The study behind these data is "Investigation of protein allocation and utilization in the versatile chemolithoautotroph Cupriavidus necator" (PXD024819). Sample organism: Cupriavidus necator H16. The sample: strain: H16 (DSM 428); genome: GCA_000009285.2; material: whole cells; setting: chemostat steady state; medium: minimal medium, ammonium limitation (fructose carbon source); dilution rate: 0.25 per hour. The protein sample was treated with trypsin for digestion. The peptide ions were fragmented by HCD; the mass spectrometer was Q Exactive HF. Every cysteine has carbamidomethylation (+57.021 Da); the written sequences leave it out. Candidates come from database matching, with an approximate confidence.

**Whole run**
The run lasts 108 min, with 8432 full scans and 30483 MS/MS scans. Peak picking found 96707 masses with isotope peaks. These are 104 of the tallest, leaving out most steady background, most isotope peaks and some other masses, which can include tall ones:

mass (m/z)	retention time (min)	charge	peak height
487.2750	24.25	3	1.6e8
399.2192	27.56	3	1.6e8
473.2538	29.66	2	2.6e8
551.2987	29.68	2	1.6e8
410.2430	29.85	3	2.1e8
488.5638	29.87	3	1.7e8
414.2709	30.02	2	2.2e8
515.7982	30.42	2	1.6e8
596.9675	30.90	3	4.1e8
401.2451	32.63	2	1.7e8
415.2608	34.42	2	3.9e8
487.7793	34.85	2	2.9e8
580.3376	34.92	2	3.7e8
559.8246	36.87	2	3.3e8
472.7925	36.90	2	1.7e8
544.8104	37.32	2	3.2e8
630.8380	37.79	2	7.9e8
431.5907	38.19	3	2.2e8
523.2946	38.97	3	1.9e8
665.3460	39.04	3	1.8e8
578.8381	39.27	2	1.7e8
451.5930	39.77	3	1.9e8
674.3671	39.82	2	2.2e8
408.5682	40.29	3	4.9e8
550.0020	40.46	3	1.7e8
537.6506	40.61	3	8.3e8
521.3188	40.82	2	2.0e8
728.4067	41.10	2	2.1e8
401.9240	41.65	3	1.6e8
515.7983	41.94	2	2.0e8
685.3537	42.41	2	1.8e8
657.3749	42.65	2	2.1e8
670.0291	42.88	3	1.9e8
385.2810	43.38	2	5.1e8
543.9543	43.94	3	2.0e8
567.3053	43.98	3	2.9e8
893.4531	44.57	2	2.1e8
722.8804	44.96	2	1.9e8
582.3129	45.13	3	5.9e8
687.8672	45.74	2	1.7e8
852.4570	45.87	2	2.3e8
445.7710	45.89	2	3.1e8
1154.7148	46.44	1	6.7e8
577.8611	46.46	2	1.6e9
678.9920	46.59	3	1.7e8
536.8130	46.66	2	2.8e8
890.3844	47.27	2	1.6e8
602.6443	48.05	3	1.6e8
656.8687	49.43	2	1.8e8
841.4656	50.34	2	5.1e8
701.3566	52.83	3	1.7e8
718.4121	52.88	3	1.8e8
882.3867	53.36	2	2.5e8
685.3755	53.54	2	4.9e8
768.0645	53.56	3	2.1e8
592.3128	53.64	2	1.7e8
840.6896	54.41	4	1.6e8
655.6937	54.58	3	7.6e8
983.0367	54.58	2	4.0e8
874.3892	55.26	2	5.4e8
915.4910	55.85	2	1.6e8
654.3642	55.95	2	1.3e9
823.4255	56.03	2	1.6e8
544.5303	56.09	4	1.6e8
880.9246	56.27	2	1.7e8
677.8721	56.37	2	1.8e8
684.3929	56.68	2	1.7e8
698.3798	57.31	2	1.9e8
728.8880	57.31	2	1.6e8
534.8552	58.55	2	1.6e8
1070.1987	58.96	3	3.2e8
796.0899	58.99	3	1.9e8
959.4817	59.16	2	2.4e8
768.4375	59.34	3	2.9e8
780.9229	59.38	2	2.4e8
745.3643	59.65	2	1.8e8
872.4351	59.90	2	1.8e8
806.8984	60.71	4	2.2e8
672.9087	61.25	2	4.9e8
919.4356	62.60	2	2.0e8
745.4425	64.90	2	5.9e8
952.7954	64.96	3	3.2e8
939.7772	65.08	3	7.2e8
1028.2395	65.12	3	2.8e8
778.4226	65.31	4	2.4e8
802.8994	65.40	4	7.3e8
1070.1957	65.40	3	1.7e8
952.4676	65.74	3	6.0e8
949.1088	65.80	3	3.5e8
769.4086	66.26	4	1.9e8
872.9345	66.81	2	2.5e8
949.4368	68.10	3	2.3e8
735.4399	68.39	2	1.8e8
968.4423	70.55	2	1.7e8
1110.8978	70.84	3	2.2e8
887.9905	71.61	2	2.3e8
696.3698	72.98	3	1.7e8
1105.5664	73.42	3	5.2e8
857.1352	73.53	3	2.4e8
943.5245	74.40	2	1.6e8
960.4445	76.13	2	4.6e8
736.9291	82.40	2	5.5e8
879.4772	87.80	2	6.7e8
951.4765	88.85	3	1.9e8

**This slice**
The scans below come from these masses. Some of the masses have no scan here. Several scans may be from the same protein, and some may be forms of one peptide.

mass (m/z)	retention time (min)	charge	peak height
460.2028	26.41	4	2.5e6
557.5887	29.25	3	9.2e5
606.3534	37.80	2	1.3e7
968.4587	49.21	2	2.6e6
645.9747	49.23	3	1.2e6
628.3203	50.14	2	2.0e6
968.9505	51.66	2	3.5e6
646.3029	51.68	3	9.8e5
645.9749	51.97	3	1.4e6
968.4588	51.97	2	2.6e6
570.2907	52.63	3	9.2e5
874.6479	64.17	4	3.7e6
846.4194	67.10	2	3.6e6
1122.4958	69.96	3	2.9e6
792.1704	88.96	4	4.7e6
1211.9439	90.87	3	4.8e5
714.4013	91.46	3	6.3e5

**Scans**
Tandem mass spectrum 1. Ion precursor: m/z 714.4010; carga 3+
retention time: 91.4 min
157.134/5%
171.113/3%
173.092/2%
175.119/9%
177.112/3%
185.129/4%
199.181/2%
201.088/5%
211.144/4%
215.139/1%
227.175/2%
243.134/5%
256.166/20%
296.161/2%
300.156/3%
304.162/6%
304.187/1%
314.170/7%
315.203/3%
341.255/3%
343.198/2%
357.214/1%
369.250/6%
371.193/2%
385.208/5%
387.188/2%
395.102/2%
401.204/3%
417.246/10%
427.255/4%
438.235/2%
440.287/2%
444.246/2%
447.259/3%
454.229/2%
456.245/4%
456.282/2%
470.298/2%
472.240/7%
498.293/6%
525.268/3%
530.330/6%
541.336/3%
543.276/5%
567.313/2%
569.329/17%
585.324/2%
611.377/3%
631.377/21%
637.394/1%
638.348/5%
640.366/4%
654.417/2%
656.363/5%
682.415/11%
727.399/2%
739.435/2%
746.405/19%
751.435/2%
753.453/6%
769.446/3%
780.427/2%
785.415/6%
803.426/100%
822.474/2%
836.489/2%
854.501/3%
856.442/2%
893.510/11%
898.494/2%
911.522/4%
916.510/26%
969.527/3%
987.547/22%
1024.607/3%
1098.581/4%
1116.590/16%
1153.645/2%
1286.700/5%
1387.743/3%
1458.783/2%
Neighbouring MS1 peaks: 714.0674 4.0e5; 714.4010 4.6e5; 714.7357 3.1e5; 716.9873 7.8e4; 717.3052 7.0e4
Interpreted peaks:
y1+: 175.119
y2+: 304.162
y3+: 417.246
y4+: 530.330
y5+: 631.377
y6+: 746.405
y7+: 803.426
y8+: 916.510
y9+: 987.547
y10+: 1116.590
y12+: 1286.700
y13+: 1387.743
y14+: 1458.783
b3+: 256.166
b4+: 369.250
b5+: 498.293
b6+: 569.329
b7+: 682.415
b8+: 753.453
b9+: 854.501
b10+: 911.522
b11+: 1024.607
b12+: 1153.645
y7-H2O+: 785.415
y8-H2O+: 898.494
y10-H2O+: 1098.581
b9-H2O+: 836.489
b10-H2O+: 893.510
a4+: 341.255
a5+: 470.298
a6+: 541.336
a7+: 654.417
int AL-CO: 157.134
int GI: 171.113
int AT: 173.092
int AL: 185.129
int LL-CO: 199.181
int EA: 201.088
int TL: 215.139
int LL: 227.175
int LE: 243.134
int LEA-H2O: 296.161
int GIE: 300.156
int LEA: 314.170
int IATG: 343.198
int AIAT: 357.214
int GIEA: 371.193
int EAIA: 385.208
int LGDT: 387.188
int TGIE: 401.204
int ALLE: 427.255
Ranking: {"AALLEAIATGIEALGDTLIER as its M+1 isotope": "near certain"}
Protein: 2,5-dioxovalerate dehydrogenase (H16_B0130, Q0K4Y8)

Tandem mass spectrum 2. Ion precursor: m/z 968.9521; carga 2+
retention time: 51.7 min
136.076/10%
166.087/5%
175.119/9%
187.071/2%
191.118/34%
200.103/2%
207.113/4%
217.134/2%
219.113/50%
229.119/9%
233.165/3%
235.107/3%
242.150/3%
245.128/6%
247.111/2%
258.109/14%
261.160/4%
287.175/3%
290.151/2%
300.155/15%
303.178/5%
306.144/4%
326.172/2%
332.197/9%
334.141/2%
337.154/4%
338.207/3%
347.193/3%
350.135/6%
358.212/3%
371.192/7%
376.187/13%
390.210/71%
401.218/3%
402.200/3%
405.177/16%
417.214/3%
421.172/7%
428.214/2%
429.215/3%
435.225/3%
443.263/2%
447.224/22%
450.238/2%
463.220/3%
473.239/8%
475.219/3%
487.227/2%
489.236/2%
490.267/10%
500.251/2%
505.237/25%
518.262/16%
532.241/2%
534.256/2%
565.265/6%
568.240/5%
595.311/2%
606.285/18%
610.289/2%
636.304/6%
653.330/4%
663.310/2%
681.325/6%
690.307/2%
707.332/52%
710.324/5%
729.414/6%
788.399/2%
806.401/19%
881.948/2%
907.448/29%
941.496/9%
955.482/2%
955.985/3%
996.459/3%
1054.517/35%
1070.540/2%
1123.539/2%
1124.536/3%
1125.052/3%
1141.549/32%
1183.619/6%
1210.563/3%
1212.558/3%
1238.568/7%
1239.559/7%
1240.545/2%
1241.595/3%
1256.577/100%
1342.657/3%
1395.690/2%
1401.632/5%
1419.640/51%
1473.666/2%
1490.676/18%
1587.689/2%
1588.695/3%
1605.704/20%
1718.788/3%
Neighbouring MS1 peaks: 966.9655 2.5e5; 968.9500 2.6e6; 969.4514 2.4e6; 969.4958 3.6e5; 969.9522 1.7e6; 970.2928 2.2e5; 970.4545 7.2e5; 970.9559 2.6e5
Interpreted peaks:
y1+: 175.119
y2+: 303.178
y3+: 390.210
y4+: 505.237
y5+: 606.285
y6+: 707.332
y7+: 806.401
y8+: 907.448
y9+: 1054.517
y10+: 1141.549
y11+: 1256.577
y12+: 1419.640
y12++: 710.324
y13+: 1490.676
y14+: 1605.704
y15+: 1718.788
b2+: 219.113
b3+: 332.197
b4+: 447.224
b5+: 518.262
b6+: 681.325
y4-H2O+: 487.227
y6-NH3+: 690.307
y10-H2O+: 1123.539
y11-H2O+: 1238.568
y11-NH3+: 1239.559
y12-H2O+: 1401.632
y14-H2O+: 1587.689
b4-H2O+: 429.215
b5-H2O+: 500.251
b6-H2O+: 663.310
b11-H2O+: 1212.558
a2+: 191.118
a5+: 490.267
a6+: 653.330
int DA: 187.071
int AY-CO: 207.113
int LD: 229.119
int FL-CO: 233.165
int AY: 235.107
int FL: 261.160
int LDA: 300.155
int DAY: 350.135
int FLD: 376.187
int SFTV: 435.225
int LDAY: 463.220
imm Y: 136.076
y14-H2O+ M+1: 1588.695
Ranking: {"AFLDAYN[Deamidated]SFTVTTN[Deamidated]SQR": "near certain"}
Protein: Thiol:disulfide interchange protein (H16_A0161, Q0KFA8)

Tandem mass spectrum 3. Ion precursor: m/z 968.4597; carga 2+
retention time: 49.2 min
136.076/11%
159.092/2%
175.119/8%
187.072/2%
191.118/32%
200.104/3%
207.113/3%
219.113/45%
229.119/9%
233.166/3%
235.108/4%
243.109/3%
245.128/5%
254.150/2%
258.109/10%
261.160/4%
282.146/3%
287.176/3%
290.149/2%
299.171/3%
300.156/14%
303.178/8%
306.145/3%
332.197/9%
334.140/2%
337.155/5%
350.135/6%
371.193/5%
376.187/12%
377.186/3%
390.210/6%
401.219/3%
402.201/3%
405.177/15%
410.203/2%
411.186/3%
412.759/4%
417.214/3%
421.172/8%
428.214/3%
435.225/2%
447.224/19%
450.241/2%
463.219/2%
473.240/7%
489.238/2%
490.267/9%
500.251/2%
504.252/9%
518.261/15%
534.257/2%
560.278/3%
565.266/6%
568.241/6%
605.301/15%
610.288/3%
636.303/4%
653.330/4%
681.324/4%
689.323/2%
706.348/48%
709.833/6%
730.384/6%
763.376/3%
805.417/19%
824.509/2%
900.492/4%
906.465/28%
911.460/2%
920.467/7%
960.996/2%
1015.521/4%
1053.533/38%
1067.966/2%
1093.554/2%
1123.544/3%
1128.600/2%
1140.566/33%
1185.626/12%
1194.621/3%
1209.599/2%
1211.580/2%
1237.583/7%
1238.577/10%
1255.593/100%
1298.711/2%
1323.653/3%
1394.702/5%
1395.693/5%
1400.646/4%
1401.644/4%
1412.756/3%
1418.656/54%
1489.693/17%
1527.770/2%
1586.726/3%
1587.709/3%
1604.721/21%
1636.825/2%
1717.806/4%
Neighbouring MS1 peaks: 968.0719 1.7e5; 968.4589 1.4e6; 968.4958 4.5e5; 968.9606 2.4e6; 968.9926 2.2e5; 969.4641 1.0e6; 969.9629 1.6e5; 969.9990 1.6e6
Compared with scan 2, this peptide measures about 0.98 Da lighter. Recurring here: that scan's b2+, b3+, b4+, b5+, b6+, y1+, y2+ and y3+. Moved by the same mass: that scan's y4+ to 504.252, y5+ to 605.301, y6+ to 706.348, y7+ to 805.417, y8+ to 906.465.
Interpreted peaks:
y1+: 175.119
y2+: 303.178
y3+: 390.210
y4+: 504.252
y5+: 605.301
y6+: 706.348
y7+: 805.417
y8+: 906.465
y9+: 1053.533
y10+: 1140.566
y11+: 1255.593
y12+: 1418.656
y12++: 709.833
y13+: 1489.693
y14+: 1604.721
y15+: 1717.806
b2+: 219.113
b3+: 332.197
b4+: 447.224
b5+: 518.261
b6+: 681.324
y6-NH3+: 689.323
y10-NH3+: 1123.544
y11-H2O+: 1237.583
y11-NH3+: 1238.577
y12-H2O+: 1400.646
b5-H2O+: 500.251
a2+: 191.118
a5+: 490.267
a6+: 653.330
int DA: 187.072
int AY-CO: 207.113
int LD: 229.119
int FL-CO: 233.166
int AY: 235.108
int FL: 261.160
int LDA: 300.156
int DAY: 350.135
int FLD: 376.187
int SFTV: 435.225
int LDAY: 463.219
imm Y: 136.076
y12-H2O+ M+1: 1401.644
Ranking: {"AFLDAYN[Deamidated]SFTVTTNSQR": "near certain"}
Protein: Thiol:disulfide interchange protein (H16_A0161, Q0KFA8)

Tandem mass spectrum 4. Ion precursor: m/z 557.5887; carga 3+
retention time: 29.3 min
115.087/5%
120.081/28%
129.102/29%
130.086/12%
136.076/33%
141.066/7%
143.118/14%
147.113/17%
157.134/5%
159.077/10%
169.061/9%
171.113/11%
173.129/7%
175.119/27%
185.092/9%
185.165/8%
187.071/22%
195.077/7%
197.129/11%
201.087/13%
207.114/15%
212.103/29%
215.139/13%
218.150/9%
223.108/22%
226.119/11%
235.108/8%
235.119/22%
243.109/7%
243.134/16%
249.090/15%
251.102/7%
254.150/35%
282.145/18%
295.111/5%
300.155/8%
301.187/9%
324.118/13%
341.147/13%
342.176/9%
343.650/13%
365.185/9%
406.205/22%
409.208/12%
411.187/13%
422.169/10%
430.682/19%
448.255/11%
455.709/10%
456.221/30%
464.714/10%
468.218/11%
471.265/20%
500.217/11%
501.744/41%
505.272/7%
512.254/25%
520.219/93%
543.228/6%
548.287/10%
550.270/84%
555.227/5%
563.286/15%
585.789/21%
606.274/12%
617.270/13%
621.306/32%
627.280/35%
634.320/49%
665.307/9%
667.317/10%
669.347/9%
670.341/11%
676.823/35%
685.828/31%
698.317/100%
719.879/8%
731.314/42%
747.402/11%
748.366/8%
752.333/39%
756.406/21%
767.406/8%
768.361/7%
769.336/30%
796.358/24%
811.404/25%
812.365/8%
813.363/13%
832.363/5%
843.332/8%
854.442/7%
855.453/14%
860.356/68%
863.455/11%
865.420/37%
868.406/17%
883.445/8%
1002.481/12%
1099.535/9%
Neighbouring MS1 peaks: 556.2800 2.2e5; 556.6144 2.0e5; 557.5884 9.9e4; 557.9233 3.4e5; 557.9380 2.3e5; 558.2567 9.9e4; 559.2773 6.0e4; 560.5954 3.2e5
Interpreted peaks:
y1+: 147.113
y2+: 218.150
y3+: 365.185
y4+: 512.254
y5+: 627.280
y6+: 698.317
y7+: 811.404
y7++: 406.205
b4+: 520.219
b5+: 617.270
b6+: 731.314
b7+: 860.356
b7++: 430.682
y1-H2O+: 129.102
y1-NH3+: 130.086
y3-CH4SO+: 301.187
y4-CH4SO+: 448.255
y5-CH4SO+: 563.286
y6-CH4SO+: 634.320
y6-NH3++: 341.147
y7-CH4SO+: 747.402
b4-CH4SO+: 456.221
b6-CH4SO+: 667.317
b7-CH4SO+: 796.358
b7-NH3+: 843.332
b7-NH3++: 422.169
a7+: 832.363
int IAD: 300.155
imm F: 120.081
Ranking: {"RM[Oxidation]TDPNEIADFM[Oxidation]AK": "near certain"}
Protein: Thiol:disulfide interchange protein (H16_A0161, Q0KFA8)

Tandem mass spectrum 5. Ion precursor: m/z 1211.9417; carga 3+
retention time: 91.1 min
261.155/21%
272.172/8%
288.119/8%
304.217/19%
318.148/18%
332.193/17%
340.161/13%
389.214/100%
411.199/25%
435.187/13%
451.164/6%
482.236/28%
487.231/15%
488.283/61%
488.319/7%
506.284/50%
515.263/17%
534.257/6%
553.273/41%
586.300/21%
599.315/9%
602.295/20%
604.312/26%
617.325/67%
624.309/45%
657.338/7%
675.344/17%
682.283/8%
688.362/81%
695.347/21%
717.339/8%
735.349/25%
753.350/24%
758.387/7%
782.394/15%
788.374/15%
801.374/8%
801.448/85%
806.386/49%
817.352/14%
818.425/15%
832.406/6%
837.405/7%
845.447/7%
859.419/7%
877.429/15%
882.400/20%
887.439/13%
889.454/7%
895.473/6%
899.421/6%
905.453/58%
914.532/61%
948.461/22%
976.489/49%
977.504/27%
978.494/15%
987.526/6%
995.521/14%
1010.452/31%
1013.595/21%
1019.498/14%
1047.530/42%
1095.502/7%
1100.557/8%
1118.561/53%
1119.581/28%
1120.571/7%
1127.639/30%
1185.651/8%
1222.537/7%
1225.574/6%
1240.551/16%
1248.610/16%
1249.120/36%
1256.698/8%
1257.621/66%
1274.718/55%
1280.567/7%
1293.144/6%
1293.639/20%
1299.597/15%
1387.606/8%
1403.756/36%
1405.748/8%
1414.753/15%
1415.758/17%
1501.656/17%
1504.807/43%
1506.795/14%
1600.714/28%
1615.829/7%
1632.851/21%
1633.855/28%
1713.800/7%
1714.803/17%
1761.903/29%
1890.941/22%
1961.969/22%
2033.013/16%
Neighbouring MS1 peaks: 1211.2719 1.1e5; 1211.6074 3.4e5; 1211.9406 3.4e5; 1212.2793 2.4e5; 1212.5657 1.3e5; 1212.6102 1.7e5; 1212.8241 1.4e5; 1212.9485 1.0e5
Interpreted peaks: none made
Ranking: no peptide assigned

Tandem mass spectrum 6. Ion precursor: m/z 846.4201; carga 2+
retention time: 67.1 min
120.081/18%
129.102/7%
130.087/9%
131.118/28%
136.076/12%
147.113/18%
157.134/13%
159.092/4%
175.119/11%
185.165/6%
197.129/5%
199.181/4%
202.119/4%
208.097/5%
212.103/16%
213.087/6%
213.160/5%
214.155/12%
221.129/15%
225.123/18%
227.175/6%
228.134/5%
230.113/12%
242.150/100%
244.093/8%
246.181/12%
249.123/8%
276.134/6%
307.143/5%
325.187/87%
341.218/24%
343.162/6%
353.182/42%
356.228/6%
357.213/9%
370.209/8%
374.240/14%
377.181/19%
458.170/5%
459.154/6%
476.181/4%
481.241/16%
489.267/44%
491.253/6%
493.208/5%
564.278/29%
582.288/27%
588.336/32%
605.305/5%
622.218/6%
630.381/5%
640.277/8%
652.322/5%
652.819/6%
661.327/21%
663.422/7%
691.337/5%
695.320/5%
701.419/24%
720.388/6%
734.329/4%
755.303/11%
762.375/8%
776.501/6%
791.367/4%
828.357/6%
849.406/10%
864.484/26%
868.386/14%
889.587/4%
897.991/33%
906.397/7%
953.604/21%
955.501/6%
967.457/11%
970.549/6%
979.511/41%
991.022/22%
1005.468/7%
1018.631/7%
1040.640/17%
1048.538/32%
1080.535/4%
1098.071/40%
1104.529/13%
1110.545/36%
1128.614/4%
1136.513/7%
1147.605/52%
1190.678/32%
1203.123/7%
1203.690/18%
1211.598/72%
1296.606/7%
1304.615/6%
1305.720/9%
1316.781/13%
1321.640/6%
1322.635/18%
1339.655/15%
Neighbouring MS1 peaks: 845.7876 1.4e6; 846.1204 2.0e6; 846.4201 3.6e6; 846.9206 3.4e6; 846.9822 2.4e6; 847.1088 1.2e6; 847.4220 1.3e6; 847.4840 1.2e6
Interpreted peaks:
y1+: 147.113
y2+: 246.181
y3+: 374.240
y4+: 489.267
y5+: 588.336
y6+: 701.419
y7+: 864.484
y8+: 979.511
y9+: 1110.545
y10+: 1211.598
y11+: 1339.655
b4+: 353.182
b5+: 481.241
b6+: 582.288
b8+: 828.357
y1-H2O+: 129.102
y1-NH3+: 130.087
y3-H2O+: 356.228
y3-NH3+: 357.213
y11-H2O+: 1321.640
y11-NH3+: 1322.635
y11-H2O++: 661.327
b6-H2O+: 564.278
b7-H2O+: 695.320
a3+: 212.103
a4+: 325.187
int GAI: 242.150
int VDQ: 343.162
int GAIQ: 370.209
int QTMD: 476.181
int DYLV: 491.253
imm Y: 136.076
Ranking: {"[Gln->pyro-Glu]-QGAIQTMDYLVDQVK": "near certain"}
Protein: Thiol:disulfide interchange protein (H16_A0161, Q0KFA8)
Likely interfering peptide: INRPFTVAAGTLTDLVLDFDACK [z=3] - b2+ 228.134, y2+ 307.143, y4+ 493.208, y5+ 640.277, y6+ 755.303, y7+ 868.386, y8+ 967.457, b9+ 970.549, y9+ 1080.535, b11+ 1128.614, y11+ 1296.606

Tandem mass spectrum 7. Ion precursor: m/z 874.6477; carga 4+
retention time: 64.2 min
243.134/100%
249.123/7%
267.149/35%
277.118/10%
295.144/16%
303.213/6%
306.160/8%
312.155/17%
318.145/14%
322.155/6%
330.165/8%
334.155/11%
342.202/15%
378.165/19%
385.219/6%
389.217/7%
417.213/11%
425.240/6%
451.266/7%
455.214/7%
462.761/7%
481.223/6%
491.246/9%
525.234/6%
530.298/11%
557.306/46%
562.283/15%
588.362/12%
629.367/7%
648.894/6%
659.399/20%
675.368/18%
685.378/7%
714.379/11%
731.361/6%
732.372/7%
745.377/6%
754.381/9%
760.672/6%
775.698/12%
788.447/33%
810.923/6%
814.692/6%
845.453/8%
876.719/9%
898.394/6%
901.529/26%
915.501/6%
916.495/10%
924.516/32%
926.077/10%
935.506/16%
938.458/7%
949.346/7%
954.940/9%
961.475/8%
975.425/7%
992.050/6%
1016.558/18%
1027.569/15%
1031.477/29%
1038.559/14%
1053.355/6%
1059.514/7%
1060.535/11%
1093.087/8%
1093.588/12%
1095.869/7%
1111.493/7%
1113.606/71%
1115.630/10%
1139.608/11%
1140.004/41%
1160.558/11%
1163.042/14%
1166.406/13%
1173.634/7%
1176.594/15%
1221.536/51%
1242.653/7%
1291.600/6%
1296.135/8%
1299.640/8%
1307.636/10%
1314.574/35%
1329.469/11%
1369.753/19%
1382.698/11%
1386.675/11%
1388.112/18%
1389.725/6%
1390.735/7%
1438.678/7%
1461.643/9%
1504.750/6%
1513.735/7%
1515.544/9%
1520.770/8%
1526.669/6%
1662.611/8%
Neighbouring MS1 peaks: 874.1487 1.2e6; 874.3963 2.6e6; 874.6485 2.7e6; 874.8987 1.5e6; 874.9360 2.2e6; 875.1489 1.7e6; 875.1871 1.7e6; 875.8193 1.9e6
Interpreted peaks:
y2+: 303.213
y4+: 588.362
y5+: 659.399
y6+: 788.447
y7+: 901.529
y7++: 451.266
y8+: 1016.558
y9+: 1113.606
y9++: 557.306
y10+: 1242.653
y11+: 1389.725
y12+: 1504.750
y16++: 1031.477
y17++: 1111.493
y18++: 1140.004
y19++: 1221.536
y19+++: 814.692
y20++: 1314.574
y20+++: 876.719
y21++: 1388.112
y22++: 1461.643
b2+: 243.134
b3+: 342.202
b4-H2O+: 425.240
int EF-CO: 249.123
int FF-CO: 267.149
int EF: 277.118
int FF: 295.144
int FW-CO: 306.160
int EVT-H2O: 312.155
int EVT: 330.165
int FW: 334.155
int TEF: 378.165
int EPDL: 455.214
int FFW: 481.223
int TEFF: 525.234
y11+ M+1: 1390.735
Ranking: {"IEVTEFFWYGCPHCYDFEPDLEAWVRK as its M+2 isotope": "near certain"}
Protein: Thiol:disulfide interchange protein (H16_A0161, Q0KFA8)

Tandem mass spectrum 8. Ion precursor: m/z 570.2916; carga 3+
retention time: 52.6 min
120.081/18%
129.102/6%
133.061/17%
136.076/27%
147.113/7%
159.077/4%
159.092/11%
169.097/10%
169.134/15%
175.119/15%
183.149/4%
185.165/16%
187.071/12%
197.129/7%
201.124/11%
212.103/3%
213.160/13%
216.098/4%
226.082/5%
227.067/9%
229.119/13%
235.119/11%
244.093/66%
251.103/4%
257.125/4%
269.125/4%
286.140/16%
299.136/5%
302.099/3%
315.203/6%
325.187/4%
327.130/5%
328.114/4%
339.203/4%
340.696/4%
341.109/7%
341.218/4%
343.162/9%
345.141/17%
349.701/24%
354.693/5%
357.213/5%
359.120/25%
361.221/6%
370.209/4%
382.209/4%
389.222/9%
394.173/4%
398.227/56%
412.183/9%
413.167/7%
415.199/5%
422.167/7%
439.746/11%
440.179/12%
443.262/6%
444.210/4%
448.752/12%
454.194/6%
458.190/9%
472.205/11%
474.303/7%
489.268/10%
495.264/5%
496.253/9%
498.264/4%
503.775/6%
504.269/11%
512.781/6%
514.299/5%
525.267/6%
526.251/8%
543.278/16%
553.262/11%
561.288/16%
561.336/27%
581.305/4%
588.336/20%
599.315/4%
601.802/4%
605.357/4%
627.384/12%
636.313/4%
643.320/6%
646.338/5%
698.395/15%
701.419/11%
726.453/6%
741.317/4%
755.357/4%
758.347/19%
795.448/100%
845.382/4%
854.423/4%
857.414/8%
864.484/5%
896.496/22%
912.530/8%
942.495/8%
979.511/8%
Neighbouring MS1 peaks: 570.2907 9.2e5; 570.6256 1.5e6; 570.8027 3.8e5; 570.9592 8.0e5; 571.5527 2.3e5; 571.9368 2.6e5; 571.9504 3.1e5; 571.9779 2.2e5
Relative to scan 6, this peptide measures about 17.03 Da heavier. The peaks in common include scan 6's y1+, y4+, y5+, y6+, y7+ and y8+. Shifted by that mass: scan 6's b4+ to 370.209, b5+ to 498.264, b6+ to 599.315, b8+ to 845.382.
Interpreted peaks:
y1+: 147.113
y4+: 489.268
y5+: 588.336
y6+: 701.419
y7+: 864.484
y8+: 979.511
b3+: 257.125
b4+: 370.209
b5+: 498.264
b6+: 599.315
b8+: 845.382
y1-H2O+: 129.102
y3-NH3+: 357.213
b6-H2O+: 581.305
imm Y: 136.076
Ranking: {"QGAIQTMDYLVDQVK": "very likely"}
Protein: Thiol:disulfide interchange protein (H16_A0161, Q0KFA8)

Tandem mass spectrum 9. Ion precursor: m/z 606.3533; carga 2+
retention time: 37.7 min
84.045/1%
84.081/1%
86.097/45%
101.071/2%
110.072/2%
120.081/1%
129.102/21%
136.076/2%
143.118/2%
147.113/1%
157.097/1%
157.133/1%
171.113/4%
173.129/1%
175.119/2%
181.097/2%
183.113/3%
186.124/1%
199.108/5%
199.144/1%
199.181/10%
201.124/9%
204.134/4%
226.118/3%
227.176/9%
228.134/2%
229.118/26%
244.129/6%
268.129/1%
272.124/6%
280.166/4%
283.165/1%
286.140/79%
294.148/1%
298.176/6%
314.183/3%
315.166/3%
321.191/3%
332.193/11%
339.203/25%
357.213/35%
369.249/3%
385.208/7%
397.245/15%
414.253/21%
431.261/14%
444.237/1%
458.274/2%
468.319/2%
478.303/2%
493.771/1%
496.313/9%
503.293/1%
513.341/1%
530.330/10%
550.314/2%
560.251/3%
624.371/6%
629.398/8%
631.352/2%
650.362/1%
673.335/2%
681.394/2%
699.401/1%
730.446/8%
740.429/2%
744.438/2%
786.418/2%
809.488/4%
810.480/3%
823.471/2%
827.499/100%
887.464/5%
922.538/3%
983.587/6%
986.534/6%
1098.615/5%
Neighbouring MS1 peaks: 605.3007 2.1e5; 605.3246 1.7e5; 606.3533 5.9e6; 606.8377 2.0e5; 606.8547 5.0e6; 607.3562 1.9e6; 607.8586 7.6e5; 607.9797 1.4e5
Interpreted peaks:
y1+: 147.113
y2+: 204.134
y3+: 332.193
y4+: 431.261
y5+: 530.330
y6+: 629.398
y7+: 730.446
y8+: 827.499
y8++: 414.253
y10+: 983.587
y11+: 1098.615
b2+: 229.118
b3+: 286.140
b4+: 385.208
y1-H2O+: 129.102
y2-H2O+: 186.124
y3-H2O+: 314.183
y3-NH3+: 315.166
y7-NH3++: 357.213
y8-H2O+: 809.488
y8-NH3+: 810.480
b3-H2O+: 268.129
a2+: 201.124
int GV: 157.097
int PT-CO: 171.113
int PT-H2O: 181.097
int PT: 199.108
int VV: 199.144
int VQ: 228.134
int DGV: 272.124
int VPT-H2O: 280.166
int VPT: 298.176
int VPTV: 397.245
int PTVVV: 496.313
int PTVVVQ: 624.371
imm Q-NH3: 84.045
imm K-NH3: 84.081
imm L/I: 86.097
imm Q: 101.071
Ranking: {"IDGVPTVVVQGK": "near certain"}
Protein: Thiol:disulfide interchange protein (H16_A0161, Q0KFA8)
Likely interfering peptide: ILVTLLHEM[Oxidation]K [z=2] - b2+ 227.176, y2+ 294.148, y4+ 560.251, y5+ 673.335, y6+ 786.418, y7+ 887.464, y8+ 986.534

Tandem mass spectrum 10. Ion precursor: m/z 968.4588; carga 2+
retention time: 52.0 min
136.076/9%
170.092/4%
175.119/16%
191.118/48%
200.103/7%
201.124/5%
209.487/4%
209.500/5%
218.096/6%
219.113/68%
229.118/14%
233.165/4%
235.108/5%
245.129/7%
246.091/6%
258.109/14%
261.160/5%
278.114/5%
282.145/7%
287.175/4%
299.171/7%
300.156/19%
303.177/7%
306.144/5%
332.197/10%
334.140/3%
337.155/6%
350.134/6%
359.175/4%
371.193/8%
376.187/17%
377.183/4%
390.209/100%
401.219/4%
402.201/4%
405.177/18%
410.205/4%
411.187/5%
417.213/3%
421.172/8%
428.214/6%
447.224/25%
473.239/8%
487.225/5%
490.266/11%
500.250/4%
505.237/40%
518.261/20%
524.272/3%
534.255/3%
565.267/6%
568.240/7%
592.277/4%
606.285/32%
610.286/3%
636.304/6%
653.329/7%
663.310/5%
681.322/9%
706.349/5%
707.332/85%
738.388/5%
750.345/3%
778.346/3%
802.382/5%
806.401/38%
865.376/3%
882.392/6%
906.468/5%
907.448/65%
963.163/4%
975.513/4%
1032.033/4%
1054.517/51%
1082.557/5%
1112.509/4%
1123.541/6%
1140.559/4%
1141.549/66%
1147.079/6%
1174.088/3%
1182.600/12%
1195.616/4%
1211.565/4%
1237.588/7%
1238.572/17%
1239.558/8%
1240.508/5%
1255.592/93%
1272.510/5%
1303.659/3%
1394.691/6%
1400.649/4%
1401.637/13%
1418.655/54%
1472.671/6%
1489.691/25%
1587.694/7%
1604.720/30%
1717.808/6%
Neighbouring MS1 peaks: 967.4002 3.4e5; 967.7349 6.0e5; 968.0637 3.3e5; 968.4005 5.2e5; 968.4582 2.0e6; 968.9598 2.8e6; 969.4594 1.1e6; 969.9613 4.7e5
Same precursor as scan 3, but 3 min later. A modification may sit on another residue here, which would move the fragments between the two sites. Shared peaks include scan 3's y1+, y2+, y3+, y11+, y12+, y13+, y14+ and y15+.
Interpreted peaks:
y1+: 175.119
y2+: 303.177
y3+: 390.209
y4+: 505.237
y5+: 606.285
y6+: 707.332
y7+: 806.401
y8+: 907.448
y9+: 1054.517
y10+: 1141.549
y11+: 1255.592
y12+: 1418.655
y13+: 1489.691
y14+: 1604.720
y15+: 1717.808
b2+: 219.113
b3+: 332.197
b4+: 447.224
b5+: 518.261
b6+: 681.322
b8+: 882.392
y4-H2O+: 487.225
y10-H2O+: 1123.541
y11-H2O+: 1237.588
y11-NH3+: 1238.572
y12-H2O+: 1400.649
y12-NH3+: 1401.637
y13-NH3+: 1472.671
y14-NH3+: 1587.694
b5-H2O+: 500.250
b6-H2O+: 663.310
b7-NH3+: 778.346
b8-NH3+: 865.376
b10-H2O+: 1112.509
b11-H2O+: 1211.565
a2+: 191.118
a5+: 490.266
a6+: 653.329
int TV: 201.124
int LD: 229.118
int FL-CO: 233.165
int AY: 235.108
int FL: 261.160
int YN: 278.114
int LDA: 300.156
int DAY: 350.134
int FLD: 376.187
imm Y: 136.076
Ranking: {"AFLDAYNSFTVTTN[Deamidated]SQR": "near certain"}
Protein: Thiol:disulfide interchange protein (H16_A0161, Q0KFA8)

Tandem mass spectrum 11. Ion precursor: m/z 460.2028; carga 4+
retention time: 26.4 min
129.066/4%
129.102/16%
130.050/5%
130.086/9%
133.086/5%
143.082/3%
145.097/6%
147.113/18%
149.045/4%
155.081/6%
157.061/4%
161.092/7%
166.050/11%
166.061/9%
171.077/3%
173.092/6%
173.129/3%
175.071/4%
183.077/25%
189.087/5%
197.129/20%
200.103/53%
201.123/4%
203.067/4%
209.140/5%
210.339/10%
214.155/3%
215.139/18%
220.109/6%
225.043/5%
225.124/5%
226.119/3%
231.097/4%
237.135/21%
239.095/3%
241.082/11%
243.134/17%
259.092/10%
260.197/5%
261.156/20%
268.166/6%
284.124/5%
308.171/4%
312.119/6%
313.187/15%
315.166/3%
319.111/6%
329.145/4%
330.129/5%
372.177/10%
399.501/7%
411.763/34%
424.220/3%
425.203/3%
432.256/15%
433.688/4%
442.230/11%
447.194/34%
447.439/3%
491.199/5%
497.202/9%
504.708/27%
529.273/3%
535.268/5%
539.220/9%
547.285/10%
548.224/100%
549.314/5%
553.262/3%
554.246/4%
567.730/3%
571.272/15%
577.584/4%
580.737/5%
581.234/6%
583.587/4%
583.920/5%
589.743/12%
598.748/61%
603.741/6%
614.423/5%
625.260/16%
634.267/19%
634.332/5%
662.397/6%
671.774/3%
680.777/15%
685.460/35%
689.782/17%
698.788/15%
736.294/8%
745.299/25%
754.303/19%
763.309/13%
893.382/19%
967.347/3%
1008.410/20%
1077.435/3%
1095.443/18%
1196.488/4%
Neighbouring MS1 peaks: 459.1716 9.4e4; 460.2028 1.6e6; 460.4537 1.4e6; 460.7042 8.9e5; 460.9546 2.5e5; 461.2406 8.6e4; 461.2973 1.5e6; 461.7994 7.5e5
Interpreted peaks: none made
Ranking: not identified

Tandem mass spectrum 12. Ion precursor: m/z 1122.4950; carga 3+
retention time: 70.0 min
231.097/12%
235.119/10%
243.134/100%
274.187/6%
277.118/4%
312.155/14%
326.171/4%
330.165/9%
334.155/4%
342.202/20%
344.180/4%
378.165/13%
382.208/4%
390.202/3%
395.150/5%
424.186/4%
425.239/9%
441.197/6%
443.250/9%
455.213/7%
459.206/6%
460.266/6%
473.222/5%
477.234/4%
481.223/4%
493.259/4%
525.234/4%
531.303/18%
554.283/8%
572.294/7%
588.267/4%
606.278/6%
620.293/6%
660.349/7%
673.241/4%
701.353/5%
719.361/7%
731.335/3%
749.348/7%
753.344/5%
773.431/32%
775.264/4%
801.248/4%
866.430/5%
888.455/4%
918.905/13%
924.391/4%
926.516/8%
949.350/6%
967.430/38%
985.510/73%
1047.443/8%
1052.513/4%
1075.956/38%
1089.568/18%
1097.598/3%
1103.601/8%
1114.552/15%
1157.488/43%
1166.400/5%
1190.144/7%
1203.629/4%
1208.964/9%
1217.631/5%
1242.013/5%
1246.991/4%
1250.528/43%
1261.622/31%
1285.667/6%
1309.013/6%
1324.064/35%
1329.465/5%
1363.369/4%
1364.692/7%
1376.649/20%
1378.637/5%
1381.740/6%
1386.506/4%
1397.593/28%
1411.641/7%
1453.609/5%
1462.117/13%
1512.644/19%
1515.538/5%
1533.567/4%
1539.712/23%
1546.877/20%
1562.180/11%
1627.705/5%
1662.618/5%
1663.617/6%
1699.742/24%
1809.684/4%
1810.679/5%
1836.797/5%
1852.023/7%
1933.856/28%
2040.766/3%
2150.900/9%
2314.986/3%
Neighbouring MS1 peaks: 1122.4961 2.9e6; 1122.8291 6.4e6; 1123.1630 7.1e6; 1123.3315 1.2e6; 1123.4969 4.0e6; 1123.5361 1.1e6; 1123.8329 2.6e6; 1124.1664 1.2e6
Interpreted peaks:
y2+: 274.187
y3+: 460.266
y4+: 531.303
y5+: 660.349
y6+: 773.431
y7+: 888.455
y8+: 985.510
y8++: 493.259
y9+: 1114.552
y10+: 1261.622
y11+: 1376.649
y12+: 1539.712
y13+: 1699.742
y14+: 1836.797
y14++: 918.905
y15+: 1933.856
y15++: 967.430
y16++: 1047.443
y17+: 2150.900
y17++: 1075.956
y18++: 1157.488
y19++: 1250.528
y20++: 1324.064
y21++: 1397.593
y22++: 1462.117
y23++: 1512.644
y24++: 1562.180
b2+: 243.134
b3+: 342.202
b4+: 443.250
b5+: 572.294
b6+: 719.361
b7+: 866.430
b8+: 1052.513
b23++: 1453.609
y19-NH3++: 1242.013
b4-H2O+: 425.239
b5-H2O+: 554.283
b6-H2O+: 701.353
int TE: 231.097
int PH: 235.119
int EF: 277.118
int EVT-H2O: 312.155
int PDL: 326.171
int EVT: 330.165
int FW: 334.155
int TEF: 378.165
int CPH: 395.150
int EFF: 424.186
int EPDL: 455.213
int EVTE: 459.206
int VTEF: 477.234
int FFW: 481.223
int TEFF: 525.234
int PHCYD: 673.241
Ranking: {"IEVTEFFWYGCPHCYDFEPDLEAWVR": "near certain"}
Protein: Thiol:disulfide interchange protein (H16_A0161, Q0KFA8)

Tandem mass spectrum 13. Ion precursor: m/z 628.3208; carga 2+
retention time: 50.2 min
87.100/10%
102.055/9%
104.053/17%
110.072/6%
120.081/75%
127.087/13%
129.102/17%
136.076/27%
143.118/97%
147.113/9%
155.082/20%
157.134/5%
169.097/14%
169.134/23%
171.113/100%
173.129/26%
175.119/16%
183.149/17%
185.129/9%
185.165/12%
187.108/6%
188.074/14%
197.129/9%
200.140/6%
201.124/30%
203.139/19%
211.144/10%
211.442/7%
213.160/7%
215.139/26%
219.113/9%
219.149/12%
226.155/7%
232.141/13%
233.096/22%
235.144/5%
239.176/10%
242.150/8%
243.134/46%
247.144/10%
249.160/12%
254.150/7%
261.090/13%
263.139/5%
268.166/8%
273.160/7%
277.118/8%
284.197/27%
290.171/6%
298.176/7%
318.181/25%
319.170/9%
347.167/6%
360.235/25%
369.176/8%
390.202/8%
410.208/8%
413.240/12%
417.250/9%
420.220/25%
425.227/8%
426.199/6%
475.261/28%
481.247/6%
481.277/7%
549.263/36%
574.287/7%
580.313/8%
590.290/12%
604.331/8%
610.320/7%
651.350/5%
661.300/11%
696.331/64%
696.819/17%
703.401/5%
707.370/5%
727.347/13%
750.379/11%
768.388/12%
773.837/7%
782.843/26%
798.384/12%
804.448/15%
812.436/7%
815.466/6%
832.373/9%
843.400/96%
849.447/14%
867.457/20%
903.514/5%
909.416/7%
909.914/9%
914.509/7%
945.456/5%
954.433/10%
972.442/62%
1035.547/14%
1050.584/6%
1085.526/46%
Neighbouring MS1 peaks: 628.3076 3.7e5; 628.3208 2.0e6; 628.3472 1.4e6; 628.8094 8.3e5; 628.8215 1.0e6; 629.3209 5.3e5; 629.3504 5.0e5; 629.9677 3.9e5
Interpreted peaks:
y1+: 175.119
y2+: 232.141
y3+: 319.170
y4+: 420.220
y5+: 549.263
y6+: 696.331
y7+: 843.400
y8+: 972.442
y9+: 1085.526
b2+: 171.113
b3+: 284.197
b4+: 413.240
b6+: 707.370
y8-H2O+: 954.433
a2+: 143.118
int VL-CO: 185.165
int VL: 213.160
int LE-CO: 215.139
int LE: 243.134
int EF: 277.118
int LEF: 390.202
imm E: 102.055
imm F: 120.081
Ranking: {"AVLEFFETSGR": "near certain"}
Protein: Predicted nucleoside-diphosphate-sugar epimerase (H16_B1406, Q0K1C9)

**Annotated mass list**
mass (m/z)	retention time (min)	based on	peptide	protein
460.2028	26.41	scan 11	no label	-
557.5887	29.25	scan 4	RM[Oxidation]TDPNEIADFM[Oxidation]AK	Thiol:disulfide interchange protein (Q0KFA8)
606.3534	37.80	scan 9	IDGVPTVVVQGK	Thiol:disulfide interchange protein (Q0KFA8)
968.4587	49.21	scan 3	AFLDAYN[Deamidated]SFTVTTNSQR	Thiol:disulfide interchange protein (Q0KFA8)
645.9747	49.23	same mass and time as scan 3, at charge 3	AFLDAYN[Deamidated]SFTVTTNSQR	Thiol:disulfide interchange protein (Q0KFA8)
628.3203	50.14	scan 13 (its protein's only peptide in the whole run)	AVLEFFETSGR	Predicted nucleoside-diphosphate-sugar epimerase (Q0K1C9) (rests on one peptide)
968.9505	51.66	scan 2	AFLDAYN[Deamidated]SFTVTTN[Deamidated]SQR	Thiol:disulfide interchange protein (Q0KFA8)
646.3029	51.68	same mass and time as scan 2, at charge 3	AFLDAYN[Deamidated]SFTVTTN[Deamidated]SQR	Thiol:disulfide interchange protein (Q0KFA8)
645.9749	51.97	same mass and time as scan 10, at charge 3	AFLDAYNSFTVTTN[Deamidated]SQR	Thiol:disulfide interchange protein (Q0KFA8)
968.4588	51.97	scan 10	AFLDAYNSFTVTTN[Deamidated]SQR	Thiol:disulfide interchange protein (Q0KFA8)
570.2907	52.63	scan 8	QGAIQTMDYLVDQVK	Thiol:disulfide interchange protein (Q0KFA8)
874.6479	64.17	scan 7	IEVTEFFWYGCPHCYDFEPDLEAWVRK as its M+2 isotope	Thiol:disulfide interchange protein (Q0KFA8)
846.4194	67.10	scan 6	[Gln->pyro-Glu]-QGAIQTMDYLVDQVK	Thiol:disulfide interchange protein (Q0KFA8)
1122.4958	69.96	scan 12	IEVTEFFWYGCPHCYDFEPDLEAWVR	Thiol:disulfide interchange protein (Q0KFA8)
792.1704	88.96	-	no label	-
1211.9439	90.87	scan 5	no label	-
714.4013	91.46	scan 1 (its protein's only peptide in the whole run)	AALLEAIATGIEALGDTLIER as its M+1 isotope	2,5-dioxovalerate dehydrogenase (Q0K4Y8) (rests on one peptide)

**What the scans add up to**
- Scans 2, 3, 4, 6, 7, 8, 9, 10 and 12: 6 peptides of Thiol:disulfide interchange protein (H16_A0161, Q0KFA8). These scans cover residues 47-73, 124-137, 144-160, 170-181 and 193-207 of its 211 residues.